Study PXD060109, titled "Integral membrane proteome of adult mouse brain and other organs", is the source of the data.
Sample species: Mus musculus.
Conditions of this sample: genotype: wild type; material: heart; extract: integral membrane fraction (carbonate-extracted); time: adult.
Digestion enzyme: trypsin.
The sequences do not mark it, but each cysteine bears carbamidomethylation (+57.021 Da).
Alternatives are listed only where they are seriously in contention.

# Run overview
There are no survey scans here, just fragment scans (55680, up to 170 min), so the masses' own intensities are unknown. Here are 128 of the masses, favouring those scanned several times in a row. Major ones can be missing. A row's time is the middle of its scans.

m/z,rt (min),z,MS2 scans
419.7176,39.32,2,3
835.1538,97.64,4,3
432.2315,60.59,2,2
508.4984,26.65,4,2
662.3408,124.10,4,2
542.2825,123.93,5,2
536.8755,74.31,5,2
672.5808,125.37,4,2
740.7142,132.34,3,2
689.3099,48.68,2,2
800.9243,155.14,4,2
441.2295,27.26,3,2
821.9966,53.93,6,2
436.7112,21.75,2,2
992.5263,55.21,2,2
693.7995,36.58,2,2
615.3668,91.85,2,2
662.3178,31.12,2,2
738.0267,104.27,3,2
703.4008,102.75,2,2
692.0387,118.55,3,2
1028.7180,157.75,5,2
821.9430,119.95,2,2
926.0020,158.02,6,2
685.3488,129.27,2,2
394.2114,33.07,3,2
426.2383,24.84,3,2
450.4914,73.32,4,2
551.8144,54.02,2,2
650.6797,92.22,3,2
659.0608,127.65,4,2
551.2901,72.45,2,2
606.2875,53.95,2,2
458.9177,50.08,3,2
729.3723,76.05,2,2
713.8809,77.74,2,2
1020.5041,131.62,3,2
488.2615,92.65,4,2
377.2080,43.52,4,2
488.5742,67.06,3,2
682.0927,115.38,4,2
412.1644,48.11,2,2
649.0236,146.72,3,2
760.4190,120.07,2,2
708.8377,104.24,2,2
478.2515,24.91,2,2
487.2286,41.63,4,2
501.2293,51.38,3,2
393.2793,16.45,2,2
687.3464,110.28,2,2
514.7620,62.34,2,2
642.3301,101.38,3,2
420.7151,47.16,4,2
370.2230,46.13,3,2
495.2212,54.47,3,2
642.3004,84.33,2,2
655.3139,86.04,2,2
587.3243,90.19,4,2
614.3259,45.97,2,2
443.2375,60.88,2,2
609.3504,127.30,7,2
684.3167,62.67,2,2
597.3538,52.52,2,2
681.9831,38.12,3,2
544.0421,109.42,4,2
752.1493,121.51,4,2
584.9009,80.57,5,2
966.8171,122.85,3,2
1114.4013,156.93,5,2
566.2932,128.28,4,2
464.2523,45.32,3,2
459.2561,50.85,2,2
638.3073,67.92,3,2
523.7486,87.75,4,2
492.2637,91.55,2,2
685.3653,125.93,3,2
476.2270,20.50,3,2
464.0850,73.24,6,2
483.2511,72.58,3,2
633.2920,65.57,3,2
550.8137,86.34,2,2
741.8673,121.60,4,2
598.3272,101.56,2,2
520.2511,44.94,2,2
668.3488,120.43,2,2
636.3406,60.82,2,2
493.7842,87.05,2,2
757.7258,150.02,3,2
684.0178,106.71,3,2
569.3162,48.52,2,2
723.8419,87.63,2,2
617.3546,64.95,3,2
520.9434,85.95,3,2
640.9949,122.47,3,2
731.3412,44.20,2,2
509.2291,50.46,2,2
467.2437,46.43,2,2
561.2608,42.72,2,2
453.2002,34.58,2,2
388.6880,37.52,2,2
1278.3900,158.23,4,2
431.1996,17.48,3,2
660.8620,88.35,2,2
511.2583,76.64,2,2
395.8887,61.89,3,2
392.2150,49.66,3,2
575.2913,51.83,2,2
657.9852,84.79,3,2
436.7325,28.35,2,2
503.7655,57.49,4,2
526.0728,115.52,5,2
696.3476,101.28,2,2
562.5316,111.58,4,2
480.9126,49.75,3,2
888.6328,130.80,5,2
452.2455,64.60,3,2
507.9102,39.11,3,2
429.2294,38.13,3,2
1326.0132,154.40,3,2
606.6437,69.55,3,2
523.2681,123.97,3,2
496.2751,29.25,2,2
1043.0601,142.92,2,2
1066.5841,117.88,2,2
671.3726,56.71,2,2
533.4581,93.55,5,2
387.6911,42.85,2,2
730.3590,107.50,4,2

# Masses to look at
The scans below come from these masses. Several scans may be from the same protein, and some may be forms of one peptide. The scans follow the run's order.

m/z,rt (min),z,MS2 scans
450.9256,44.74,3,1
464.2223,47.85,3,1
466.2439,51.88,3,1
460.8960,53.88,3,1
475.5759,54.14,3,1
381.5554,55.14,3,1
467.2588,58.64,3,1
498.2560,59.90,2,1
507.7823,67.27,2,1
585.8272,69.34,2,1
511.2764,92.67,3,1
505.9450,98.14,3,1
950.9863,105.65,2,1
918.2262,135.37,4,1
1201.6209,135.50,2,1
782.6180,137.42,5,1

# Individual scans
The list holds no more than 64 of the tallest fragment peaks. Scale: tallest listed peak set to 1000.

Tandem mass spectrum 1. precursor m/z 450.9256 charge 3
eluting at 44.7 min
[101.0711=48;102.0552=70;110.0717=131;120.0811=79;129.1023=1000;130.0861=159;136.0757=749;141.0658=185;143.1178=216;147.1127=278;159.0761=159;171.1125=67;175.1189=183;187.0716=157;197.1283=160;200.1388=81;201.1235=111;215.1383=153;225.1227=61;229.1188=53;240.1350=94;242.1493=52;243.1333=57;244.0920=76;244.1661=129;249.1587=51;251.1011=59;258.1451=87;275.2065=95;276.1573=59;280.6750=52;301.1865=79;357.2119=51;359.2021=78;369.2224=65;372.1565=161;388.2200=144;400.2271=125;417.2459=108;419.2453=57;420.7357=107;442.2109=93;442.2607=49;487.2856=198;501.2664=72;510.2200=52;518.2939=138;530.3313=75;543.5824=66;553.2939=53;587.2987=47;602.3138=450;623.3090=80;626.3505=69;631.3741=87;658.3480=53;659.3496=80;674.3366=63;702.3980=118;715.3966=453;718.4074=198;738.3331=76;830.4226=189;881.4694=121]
Fragment assignments:
ion	m/z
y1-H2O	129.1023
imm(Y)	136.0757
y1	147.1127
y6	718.4074
y1-NH3	130.0861
y4	518.2939
y7	881.4694
b7 2+	417.2459
y2	275.2065
y5	631.3741
y4-NH3	501.2664
imm(E)	102.0552
y10 2+	626.3505
y9-H2O 2+	553.2939
b3	357.2119
Putative peptide: VKELYSLNEKK
Estimated probability: 99%

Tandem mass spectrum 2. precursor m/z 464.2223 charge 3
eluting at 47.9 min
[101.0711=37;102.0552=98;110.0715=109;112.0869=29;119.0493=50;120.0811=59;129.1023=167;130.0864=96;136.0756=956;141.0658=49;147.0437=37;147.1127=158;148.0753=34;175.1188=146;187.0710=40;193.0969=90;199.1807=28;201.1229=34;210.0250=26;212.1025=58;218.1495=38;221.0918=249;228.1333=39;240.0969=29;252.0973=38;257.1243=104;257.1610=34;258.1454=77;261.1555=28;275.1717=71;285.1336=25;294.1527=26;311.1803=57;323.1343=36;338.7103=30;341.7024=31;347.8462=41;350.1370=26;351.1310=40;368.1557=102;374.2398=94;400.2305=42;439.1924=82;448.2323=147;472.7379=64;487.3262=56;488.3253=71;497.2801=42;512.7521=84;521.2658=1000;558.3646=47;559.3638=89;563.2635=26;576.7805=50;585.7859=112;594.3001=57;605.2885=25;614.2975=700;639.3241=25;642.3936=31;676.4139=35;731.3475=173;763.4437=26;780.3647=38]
Fragment assignments:
ion	m/z
y9 2+	521.2658
imm(Y)	136.0756
y11 2+	614.2975
b2	221.0918
y6	731.3475
y3	448.2323
y1	175.1188
y10 2+	585.7859
imm(E)	102.0552
a2	193.0969
y9-NH3 2+	512.7521
y8 2+	472.7379
PGR internal	311.1803
PGRPAD internal	594.3001
y10-H2O 2+	576.7805
y9 3+	347.8462
GE internal	187.0710
imm(R-NH3)	112.0869
b3	350.1370
y4	563.2635
y11-H2O 2+	605.2885
Putative peptide: YGEPGRPADCLR
Estimated probability: 99%

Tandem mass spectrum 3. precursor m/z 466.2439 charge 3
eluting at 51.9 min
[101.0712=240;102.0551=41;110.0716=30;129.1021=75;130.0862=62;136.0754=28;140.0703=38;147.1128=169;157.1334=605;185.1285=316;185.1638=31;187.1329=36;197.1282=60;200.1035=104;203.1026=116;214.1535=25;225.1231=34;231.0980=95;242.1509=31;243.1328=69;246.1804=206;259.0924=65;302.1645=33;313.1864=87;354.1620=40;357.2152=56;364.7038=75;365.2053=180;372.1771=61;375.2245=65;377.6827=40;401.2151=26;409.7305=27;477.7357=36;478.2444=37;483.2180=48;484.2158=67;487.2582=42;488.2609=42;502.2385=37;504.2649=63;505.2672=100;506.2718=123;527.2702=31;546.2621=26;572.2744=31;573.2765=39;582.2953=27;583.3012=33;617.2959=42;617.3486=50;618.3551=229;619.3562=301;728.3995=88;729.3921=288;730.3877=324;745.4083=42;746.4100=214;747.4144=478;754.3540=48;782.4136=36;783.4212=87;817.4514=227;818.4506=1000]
Fragment assignments:
ion	m/z
imm(Q)	101.0712
a2	203.1026
b2	231.0980
y6	754.3540
y5	617.2959
imm(E)	102.0551
y6 2+	377.6827
y8 2+	477.7357
y9 2+	527.2702
imm(H)	110.0716
y4	546.2621
Putative peptide: TEIVSLHAQQDR
Estimated probability: 90%

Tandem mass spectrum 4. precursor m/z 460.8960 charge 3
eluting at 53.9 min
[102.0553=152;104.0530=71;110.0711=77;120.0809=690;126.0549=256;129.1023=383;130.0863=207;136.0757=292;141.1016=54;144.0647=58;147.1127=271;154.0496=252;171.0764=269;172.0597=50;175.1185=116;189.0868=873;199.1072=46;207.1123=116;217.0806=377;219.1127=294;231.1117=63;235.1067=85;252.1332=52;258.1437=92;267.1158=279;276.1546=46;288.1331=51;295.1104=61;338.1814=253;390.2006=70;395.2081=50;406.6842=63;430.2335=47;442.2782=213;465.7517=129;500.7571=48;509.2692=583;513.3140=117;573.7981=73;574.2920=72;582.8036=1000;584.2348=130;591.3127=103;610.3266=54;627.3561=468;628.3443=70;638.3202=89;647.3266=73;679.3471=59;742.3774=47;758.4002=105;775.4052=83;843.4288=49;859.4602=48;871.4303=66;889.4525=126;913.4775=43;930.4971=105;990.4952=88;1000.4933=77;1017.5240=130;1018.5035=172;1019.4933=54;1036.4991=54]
Fragment assignments:
ion	m/z
y10 2+	582.8036
a2	189.0868
imm(F)	120.0809
y9 2+	509.2692
y1-H2O	129.1023
b2	217.0806
y1	147.1127
y1-NH3	130.0863
imm(E)	102.0553
y9	1017.5240
y8 2+	465.7517
FS-CO internal	207.1123
y8	930.4971
y2-H2O	258.1437
y11-H2O 2+	638.3202
FS internal	235.1067
y9-NH3	1000.4933
y11 2+	647.3266
y10-H2O 2+	573.7981
y10-NH3 2+	574.2920
y3	390.2006
y9-NH3 2+	500.7571
y7	859.4602
y7 2+	430.2335
y2	276.1546
y8-NH3	913.4775
Putative peptide: SEFSALRAENEK
Estimated probability: 99%
Probably mixed in: YMNAPLGR (2+, m/z 461.23): y1 175.1185, b2 295.1104, y4 442.2782, y5 513.3140, y6 627.3561, y7 758.4002

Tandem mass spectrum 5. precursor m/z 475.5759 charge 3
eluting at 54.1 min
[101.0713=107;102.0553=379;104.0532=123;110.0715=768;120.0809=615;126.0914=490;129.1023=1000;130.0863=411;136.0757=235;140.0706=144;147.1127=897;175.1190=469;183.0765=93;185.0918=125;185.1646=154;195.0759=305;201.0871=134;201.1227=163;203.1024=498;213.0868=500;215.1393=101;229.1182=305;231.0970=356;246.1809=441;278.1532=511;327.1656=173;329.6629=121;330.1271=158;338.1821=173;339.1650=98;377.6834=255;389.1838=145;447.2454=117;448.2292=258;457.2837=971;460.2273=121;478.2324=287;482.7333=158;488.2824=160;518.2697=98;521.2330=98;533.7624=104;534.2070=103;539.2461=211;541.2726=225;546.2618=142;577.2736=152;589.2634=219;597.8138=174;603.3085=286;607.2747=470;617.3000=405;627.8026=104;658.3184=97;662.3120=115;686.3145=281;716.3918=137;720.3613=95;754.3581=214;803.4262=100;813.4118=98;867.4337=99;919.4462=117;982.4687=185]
Against scan 3, the neutral mass is about 28.00 Da heavier. The peaks in common include scan 3's b2, y4, y5, y6 and y6 2+. Moved by the same mass, divided by the ion's charge: scan 3's y9 2+ to 541.2726.
Fragment assignments:
ion	m/z
imm(H)	110.0715
b2-H2O	213.0868
a2	203.1024
y1	175.1190
y5	617.3000
imm(E)	102.0553
b2	231.0970
y6 2+	377.6834
y9 2+	541.2726
y6	754.3581
y8	982.4687
y10 2+	597.8138
y8-H2O 2+	482.7333
y4	546.2618
imm(Q)	101.0713
y7	867.4337
Putative peptide: TEIVS(+27.99)LHAQQDR
Estimated probability: 90%

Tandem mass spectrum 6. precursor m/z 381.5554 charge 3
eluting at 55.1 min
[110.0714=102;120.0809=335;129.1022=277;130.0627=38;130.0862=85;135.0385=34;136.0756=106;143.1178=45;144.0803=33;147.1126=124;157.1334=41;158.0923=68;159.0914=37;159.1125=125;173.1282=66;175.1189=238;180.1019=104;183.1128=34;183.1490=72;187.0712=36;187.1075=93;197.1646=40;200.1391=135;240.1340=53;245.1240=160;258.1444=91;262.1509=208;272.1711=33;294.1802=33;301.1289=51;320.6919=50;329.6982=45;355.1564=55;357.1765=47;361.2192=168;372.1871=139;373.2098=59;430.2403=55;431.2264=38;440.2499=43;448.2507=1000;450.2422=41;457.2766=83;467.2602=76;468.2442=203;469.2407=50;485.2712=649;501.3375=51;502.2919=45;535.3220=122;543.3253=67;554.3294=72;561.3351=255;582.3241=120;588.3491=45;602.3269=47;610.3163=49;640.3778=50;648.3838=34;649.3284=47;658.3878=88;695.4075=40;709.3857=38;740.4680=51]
Fragment assignments:
ion	m/z
y4	448.2507
b4	485.2712
y5	561.3351
y1	175.1189
y2	262.1509
b4-NH3	468.2442
y3	361.2192
y2-NH3	245.1240
b3	372.1871
SV-CO internal	159.1125
b5	582.3241
SV internal	187.1075
b2	258.1444
y6	658.3878
a4	457.2766
b4-H2O	467.2602
a5	554.3294
y1-NH3	158.0923
y5-H2O	543.3253
y4-H2O	430.2403
b2-H2O	240.1340
y6-H2O 2+	320.6919
y6-H2O	640.3778
ENL internal	357.1765
y6 2+	329.6982
b6	695.4075
y4-NH3	431.2264
Putative peptide: KENLPLSVSR
Estimated probability: 99%

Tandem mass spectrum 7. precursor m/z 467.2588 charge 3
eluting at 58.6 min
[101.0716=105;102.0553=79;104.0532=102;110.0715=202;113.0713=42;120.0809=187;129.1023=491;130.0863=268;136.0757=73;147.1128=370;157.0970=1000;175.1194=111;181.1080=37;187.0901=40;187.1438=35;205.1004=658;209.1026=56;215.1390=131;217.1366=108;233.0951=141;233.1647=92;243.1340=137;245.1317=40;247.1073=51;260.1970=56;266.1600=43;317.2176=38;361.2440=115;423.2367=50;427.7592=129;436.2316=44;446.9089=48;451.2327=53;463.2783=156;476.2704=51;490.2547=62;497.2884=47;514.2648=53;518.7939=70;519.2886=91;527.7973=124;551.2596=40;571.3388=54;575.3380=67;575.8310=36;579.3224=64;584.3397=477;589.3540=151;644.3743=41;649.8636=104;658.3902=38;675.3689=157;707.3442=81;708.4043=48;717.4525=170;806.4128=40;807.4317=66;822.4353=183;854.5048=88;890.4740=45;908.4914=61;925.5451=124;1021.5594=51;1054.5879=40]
Fragment assignments:
ion	m/z
a2	205.1004
y1-H2O	129.1023
y10 2+	584.3397
y1	147.1128
y1-NH3	130.0863
imm(H)	110.0715
y6	717.4525
y8 2+	463.2783
y5	589.3540
b2	233.0951
LE internal	243.1340
TI internal	215.1390
y7 2+	427.7592
y9 2+	527.7973
y8	925.5451
y3	361.2440
ML-CO internal	217.1366
y11 2+	649.8636
imm(M)	104.0532
y9-NH3 2+	519.2886
y7	854.5048
imm(E)	102.0553
y9-H2O 2+	518.7939
y10-H2O 2+	575.3380
AH internal	209.1026
y2	260.1970
y5-H2O	571.3388
LEAH internal	451.2327
y4	476.2704
HK internal	266.1600
ML internal	245.1317
y9	1054.5879
AH-CO internal	181.1080
y10-NH3 2+	575.8310
TI-CO internal	187.1438
Putative peptide: TMLEAHKLDTIK
Estimated probability: 99%

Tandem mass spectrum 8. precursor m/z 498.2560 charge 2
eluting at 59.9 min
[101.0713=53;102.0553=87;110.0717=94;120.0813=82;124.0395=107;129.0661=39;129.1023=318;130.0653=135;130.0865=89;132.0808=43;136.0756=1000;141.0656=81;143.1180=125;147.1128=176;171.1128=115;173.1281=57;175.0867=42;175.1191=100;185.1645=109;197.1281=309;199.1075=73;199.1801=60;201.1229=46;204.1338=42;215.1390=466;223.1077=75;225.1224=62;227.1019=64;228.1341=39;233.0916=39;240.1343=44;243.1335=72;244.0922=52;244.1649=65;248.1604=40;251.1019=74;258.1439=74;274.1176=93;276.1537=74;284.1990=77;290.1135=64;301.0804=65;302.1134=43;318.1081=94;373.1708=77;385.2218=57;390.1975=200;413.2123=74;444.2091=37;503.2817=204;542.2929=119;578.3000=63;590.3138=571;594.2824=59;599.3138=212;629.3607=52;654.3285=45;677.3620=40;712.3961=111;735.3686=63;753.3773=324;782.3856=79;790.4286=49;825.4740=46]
Fragment assignments:
ion	m/z
imm(Y)	136.0756
y5	590.3138
a2	215.1390
y6	753.3773
y1-H2O	129.1023
y4	503.2817
y3	390.1975
y1	147.1128
y1-NH3	130.0865
a1	102.0553
y3-NH3	373.1708
YS-CO internal	223.1077
y2-H2O	258.1439
y2	276.1537
YS internal	251.1019
b2	243.1335
y6-H2O	735.3686
b2-H2O	225.1224
SL-CO internal	173.1281
NE internal	244.0922
SL internal	201.1229
YS-H2O internal	233.0916
LN internal	228.1341
SLNE internal	444.2091
Putative peptide: ELYSLNEK
Estimated probability: 99%

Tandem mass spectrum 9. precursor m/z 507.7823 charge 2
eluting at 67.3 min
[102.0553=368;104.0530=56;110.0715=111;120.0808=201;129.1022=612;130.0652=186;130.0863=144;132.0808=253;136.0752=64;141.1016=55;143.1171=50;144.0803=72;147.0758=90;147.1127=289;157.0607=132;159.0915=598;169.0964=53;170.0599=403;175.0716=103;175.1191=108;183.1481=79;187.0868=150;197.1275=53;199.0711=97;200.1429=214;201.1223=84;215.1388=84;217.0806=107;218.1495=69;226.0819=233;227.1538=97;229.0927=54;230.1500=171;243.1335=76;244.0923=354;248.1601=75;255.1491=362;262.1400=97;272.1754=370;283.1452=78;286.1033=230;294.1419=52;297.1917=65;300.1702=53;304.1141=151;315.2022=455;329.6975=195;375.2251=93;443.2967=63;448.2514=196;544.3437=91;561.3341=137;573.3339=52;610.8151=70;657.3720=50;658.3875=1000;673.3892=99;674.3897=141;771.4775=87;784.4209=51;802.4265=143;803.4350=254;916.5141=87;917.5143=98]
Against scan 6, this peptide measures about 128.09 Da lighter. Recurring here: scan 6's y1, y4, y5, y6 and y6 2+. Shifted by that mass: scan 6's b3 to 244.0923 (b2 here).
Fragment assignments:
ion	m/z
y6	658.3875
a1	102.0553
b2	244.0923
b2-H2O	226.0819
y4	448.2514
y6 2+	329.6975
y5	561.3341
y1	175.1191
y7	771.4775
Putative peptide: ENLPLSVSR
Estimated probability: 99%
Probably mixed in: WLSSEIEETKPAK (3+, m/z 506.60): y1 147.1127, y2 218.1495, b2 300.1702, y3 315.2022, y4 443.2967, y5 544.3437, y6 673.3892, y7 802.4265

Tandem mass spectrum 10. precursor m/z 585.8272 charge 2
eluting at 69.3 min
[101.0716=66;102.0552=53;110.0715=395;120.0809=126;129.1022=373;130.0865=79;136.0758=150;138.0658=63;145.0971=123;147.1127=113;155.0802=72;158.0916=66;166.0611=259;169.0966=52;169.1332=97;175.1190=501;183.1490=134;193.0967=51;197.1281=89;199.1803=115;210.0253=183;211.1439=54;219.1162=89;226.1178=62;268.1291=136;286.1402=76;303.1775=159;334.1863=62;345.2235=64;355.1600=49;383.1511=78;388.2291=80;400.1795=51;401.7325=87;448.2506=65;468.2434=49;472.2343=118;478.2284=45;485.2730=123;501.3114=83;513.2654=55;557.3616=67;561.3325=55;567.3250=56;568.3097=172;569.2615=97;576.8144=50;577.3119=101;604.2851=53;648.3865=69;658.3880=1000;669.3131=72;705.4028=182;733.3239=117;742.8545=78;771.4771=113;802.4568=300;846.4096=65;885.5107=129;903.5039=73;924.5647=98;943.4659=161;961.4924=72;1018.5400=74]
Fragment assignments: no ion series assigned
Putative peptide: not identified

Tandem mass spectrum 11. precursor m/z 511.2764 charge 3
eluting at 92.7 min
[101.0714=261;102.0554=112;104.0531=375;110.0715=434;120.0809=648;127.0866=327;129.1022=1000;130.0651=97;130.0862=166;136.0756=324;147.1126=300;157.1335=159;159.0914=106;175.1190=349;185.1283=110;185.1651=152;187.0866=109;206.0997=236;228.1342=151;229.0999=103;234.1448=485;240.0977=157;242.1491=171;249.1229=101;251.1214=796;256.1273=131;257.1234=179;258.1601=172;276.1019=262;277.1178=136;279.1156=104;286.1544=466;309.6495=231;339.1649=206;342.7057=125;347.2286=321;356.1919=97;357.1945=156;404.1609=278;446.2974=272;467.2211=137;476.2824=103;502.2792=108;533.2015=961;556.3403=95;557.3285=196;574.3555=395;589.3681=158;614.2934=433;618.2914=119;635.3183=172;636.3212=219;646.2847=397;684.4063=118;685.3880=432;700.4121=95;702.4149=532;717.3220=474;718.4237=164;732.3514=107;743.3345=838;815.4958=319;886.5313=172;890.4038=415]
Fragment assignments:
ion	m/z
y1-H2O	129.1022
b4	533.2015
y6	702.4149
y2	234.1448
b6	717.3220
y6-NH3	685.3880
b5	646.2847
y5	574.3555
imm(M)	104.0531
y3	347.2286
y7	815.4958
y1	147.1126
b3	404.1609
y4	446.2974
b2	276.1019
imm(Q)	101.0714
y5-NH3	557.3285
y8	886.5313
y1-NH3	130.0862
y6-H2O 2+	342.7057
a5	618.2914
y6-H2O	684.4063
imm(E)	102.0554
QQV internal	356.1919
y5-H2O	556.3403
Putative peptide: M(+15.99)QQEIALQQVLSK
Estimated probability: 99%

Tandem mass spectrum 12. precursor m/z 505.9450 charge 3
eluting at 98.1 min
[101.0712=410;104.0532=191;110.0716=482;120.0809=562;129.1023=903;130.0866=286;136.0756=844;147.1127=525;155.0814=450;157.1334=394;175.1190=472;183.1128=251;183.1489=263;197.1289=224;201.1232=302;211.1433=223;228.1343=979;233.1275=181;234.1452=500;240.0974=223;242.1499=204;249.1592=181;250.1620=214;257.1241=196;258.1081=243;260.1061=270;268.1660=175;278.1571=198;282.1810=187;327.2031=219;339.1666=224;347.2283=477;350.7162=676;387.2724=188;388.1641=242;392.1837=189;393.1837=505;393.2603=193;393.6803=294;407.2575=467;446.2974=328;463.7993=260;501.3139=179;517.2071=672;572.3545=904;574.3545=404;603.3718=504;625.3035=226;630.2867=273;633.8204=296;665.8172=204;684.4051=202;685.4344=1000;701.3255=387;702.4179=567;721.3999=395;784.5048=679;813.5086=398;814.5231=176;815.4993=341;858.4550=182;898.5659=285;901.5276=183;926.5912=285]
Relative to scan 11, the neutral mass is about 15.99 Da lighter. The peaks in common include scan 11's y1, y2, y3, y4, y5, y6 and y7. Moved by the same mass: that scan's b2 to 260.1061, b3 to 388.1641, b4 to 517.2071, b5 to 630.2867, b6 to 701.3255.
Fragment assignments:
ion	m/z
y1-H2O	129.1023
b4	517.2071
y6	702.4179
y1	147.1127
y2	234.1452
y3	347.2283
imm(Q)	101.0712
y5	574.3545
b6	701.3255
y7	815.4993
y4	446.2974
y1-NH3	130.0866
b5	630.2867
b2	260.1061
b3	388.1641
y6-H2O	684.4051
imm(M)	104.0532
Putative peptide: MQQEIALQQVLSK
Estimated probability: 99%
Probably mixed in: LNVLANVIR (2+, m/z 506.32): y1 175.1190, b2 228.1343, b3 327.2031, y3 387.2724, y4 501.3139, y5 572.3545, y6 685.4344, y7 784.5048

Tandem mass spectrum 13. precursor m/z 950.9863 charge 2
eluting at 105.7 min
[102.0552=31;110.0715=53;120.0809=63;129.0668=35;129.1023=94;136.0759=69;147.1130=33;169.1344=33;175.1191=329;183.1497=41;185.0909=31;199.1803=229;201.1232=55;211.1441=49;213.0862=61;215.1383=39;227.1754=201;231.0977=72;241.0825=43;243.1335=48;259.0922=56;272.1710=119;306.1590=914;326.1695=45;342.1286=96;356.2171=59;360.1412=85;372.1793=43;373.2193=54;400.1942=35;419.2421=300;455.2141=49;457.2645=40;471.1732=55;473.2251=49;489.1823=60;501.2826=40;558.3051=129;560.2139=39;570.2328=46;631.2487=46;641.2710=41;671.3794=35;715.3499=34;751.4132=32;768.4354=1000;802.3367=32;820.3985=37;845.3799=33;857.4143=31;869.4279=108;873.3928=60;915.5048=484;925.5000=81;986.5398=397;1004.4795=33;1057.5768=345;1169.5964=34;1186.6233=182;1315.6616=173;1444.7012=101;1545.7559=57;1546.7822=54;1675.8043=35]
Fragment assignments:
ion	m/z
y8	768.4354
y9	915.5048
y10	986.5398
y11	1057.5768
y1	175.1191
a2	199.1803
b2	227.1754
y12	1186.6233
y13	1315.6616
y2	272.1710
y14	1444.7012
ETE-H2O internal	342.1286
ETE internal	360.1412
ET internal	231.0977
imm(F)	120.0809
ET-H2O internal	213.0862
ETEE internal	489.1823
b3	356.2171
y15	1545.7559
EE internal	259.0922
y3	373.2193
LETE internal	473.2251
PL internal	211.1441
LE internal	243.1335
EE-H2O internal	241.0825
PL-CO internal	183.1497
b4	457.2645
y5	501.2826
LE-CO internal	215.1383
y7	671.3794
GA internal	129.0668
b6	715.3499
y12-NH3	1169.5964
y8-NH3	751.4132
imm(E)	102.0552
Putative peptide: LLETEEEAAFPLGGATPR
Estimated probability: 99%

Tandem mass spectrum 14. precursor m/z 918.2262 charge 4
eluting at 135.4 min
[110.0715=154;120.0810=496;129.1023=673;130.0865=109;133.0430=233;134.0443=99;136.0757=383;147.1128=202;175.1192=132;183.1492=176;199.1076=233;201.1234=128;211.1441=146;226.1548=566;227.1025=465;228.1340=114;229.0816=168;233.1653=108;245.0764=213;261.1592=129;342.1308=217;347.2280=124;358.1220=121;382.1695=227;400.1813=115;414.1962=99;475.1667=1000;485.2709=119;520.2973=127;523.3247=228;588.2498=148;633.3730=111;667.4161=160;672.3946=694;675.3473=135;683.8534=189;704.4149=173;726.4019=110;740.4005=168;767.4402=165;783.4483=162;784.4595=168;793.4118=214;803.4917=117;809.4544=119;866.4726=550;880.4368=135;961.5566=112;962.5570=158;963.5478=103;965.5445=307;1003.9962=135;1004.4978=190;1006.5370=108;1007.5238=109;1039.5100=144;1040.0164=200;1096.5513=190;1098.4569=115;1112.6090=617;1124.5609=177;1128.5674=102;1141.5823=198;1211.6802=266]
Fragment assignments:
ion	m/z
y6	672.3946
y1-H2O	129.1023
y10	1112.6090
y8	866.4726
imm(F)	120.0810
y9	965.5445
y11	1211.6802
imm(C(cam))	133.0430
PKPIS internal	523.3247
DEP internal	342.1308
b7	793.4118
y1	147.1128
y20 2+ isotope	1040.0164
y19 2+ isotope	1004.4978
b12 2+	683.8534
b10	1124.5609
b2	229.0816
b13 2+	740.4005
imm(H)	110.0715
y20 2+	1039.5100
b12-NH3 2+	675.3473
b8	880.4368
y19 2+	1003.9962
y3	347.2280
b3	358.1220
y7	809.4544
y1-NH3	130.0865
Putative peptide: (+42.01)-ADEPKPISPFKNLLAGGFGGM(+15.99)CLVFVGHPLDTVK
Estimated probability: 99%

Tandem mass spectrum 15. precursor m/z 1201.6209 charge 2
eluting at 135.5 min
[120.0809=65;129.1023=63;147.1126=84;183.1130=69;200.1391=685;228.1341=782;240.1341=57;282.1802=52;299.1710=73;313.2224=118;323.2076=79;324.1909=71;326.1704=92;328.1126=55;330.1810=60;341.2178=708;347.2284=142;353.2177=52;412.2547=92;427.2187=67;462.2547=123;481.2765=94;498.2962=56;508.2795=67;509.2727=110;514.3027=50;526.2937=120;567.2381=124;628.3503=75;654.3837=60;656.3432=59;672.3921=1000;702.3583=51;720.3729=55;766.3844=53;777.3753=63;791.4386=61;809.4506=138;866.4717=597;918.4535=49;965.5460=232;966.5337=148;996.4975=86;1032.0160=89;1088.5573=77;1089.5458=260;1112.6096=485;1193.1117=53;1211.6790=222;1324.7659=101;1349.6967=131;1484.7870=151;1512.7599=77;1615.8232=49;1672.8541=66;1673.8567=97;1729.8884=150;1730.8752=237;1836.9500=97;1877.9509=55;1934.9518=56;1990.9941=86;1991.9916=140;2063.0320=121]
Compared with scan 14, this peptide measures about 1267.65 Da lighter. Recurring here: that scan's y1, y3, y6, y7, y8, y9, y10 and y11.
Fragment assignments:
ion	m/z
y6	672.3921
b2	228.1341
b3	341.2178
a2	200.1391
y8	866.4717
y10	1112.6096
y9	965.5460
y11	1211.6790
y13	1484.7870
y16	1729.8884
y3	347.2284
y19 isotope	1991.9916
y7	809.4506
y4	462.2547
b6	526.2937
a3	313.2224
b6-NH3	509.2727
y12	1324.7659
y15 isotope	1673.8567
b4	412.2547
PLD internal	326.1704
y19	1990.9941
y1	147.1126
b3-H2O	323.2076
LAGG internal	299.1710
b3-NH3	324.1909
PLDT internal	427.2187
y15	1672.8541
imm(F)	120.0809
y1-H2O	129.1023
y7-H2O	791.4386
y6-H2O	654.3837
b7-NH3	656.3432
precursor-NH3 2+	1193.1117
y14	1615.8232
b10	918.4535
Putative peptide: NLLAGGFGGMCLVFVGHPLDTVK
Estimated probability: 99%

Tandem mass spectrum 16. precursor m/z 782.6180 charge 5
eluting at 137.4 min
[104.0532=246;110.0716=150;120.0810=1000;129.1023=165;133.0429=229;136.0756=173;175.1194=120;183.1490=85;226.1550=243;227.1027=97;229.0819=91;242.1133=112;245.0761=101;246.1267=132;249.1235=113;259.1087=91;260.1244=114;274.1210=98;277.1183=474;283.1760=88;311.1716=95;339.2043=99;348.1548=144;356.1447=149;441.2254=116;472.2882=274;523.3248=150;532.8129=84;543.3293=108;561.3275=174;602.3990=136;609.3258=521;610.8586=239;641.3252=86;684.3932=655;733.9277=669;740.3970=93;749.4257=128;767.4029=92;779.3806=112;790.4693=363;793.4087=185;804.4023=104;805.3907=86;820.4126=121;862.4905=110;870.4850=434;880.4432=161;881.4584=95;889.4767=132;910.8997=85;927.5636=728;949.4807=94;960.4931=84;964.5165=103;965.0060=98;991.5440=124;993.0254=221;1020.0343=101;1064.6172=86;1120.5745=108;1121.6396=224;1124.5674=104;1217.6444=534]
Compared with scan 14, this peptide measures about 239.18 Da heavier. Recurring here: that scan's b2, b7, b8, b10 and b13 2+.
Fragment assignments:
ion	m/z
imm(F)	120.0810
y8	927.5636
y13 2+	733.9277
y12 2+	684.3932
y15 2+	870.4850
y14 2+	790.4693
imm(M)	104.0532
PK internal	226.1550
y11 2+	610.8586
imm(C(cam))	133.0429
y10	1121.6396
y18 2+	993.0254
b7	793.4087
y10 2+	561.3275
b8	880.4432
imm(H)	110.0716
PKPIS internal	523.3248
y5	602.3990
b17 2+	889.4767
CL-CO internal	246.1267
y1	175.1194
FVGH internal	441.2254
b10	1124.5674
y17 2+	964.5165
b20 2+	1020.0343
DE internal	245.0761
CL internal	274.1210
EP internal	227.1027
b13 2+	740.3970
b2	229.0819
y9	1064.6172
y9 2+	532.8129
Putative peptide: (+42.01)-ADEPKPISPFKNLLAGGFGGMCLVFVGHPLDTVKVR
Estimated probability: 99%

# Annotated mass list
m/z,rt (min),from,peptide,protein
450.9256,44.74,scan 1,VKELYSLNEKK,Mcur1
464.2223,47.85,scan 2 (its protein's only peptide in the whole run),YGEPGRPADCLR,Myadml2 (rests on one peptide)
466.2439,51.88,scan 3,TEIVSLHAQQDR,Mcur1
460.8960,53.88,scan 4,SEFSALRAENEK,Mcur1
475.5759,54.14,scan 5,TEIVS(+27.99)LHAQQDR,Mcur1
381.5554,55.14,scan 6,KENLPLSVSR,Mcur1
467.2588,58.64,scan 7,TMLEAHKLDTIK,Mcur1
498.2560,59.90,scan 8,ELYSLNEK,Mcur1
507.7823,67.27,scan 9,ENLPLSVSR,Mcur1
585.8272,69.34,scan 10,unassigned,-
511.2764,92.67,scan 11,M(+15.99)QQEIALQQVLSK,Mcur1
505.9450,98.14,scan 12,MQQEIALQQVLSK,Mcur1
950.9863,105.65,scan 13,LLETEEEAAFPLGGATPR,Aoc3
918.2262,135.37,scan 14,(+42.01)-ADEPKPISPFKNLLAGGFGGM(+15.99)CLVFVGHPLDTVK,Slc25a20
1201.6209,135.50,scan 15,NLLAGGFGGMCLVFVGHPLDTVK,Slc25a20
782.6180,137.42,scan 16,(+42.01)-ADEPKPISPFKNLLAGGFGGMCLVFVGHPLDTVKVR,Slc25a20

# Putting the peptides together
- Scans 1, 3, 4, 5, 6, 7, 8, 9, 11 and 12: 8 peptides of Mitochondrial calcium uniporter regulator 1 (Mcur1, Q9CXD6). These scans cover residues 134-143, 192-204, 218-229, 263-273, 279-290 and 308-319 of its 340 residues.
- Scans 14, 15 and 16: 3 peptides of Mitochondrial carnitine/acylcarnitine carrier protein (Slc25a20, Q9Z2Z6). These scans cover residues 2-37 of its 301 residues.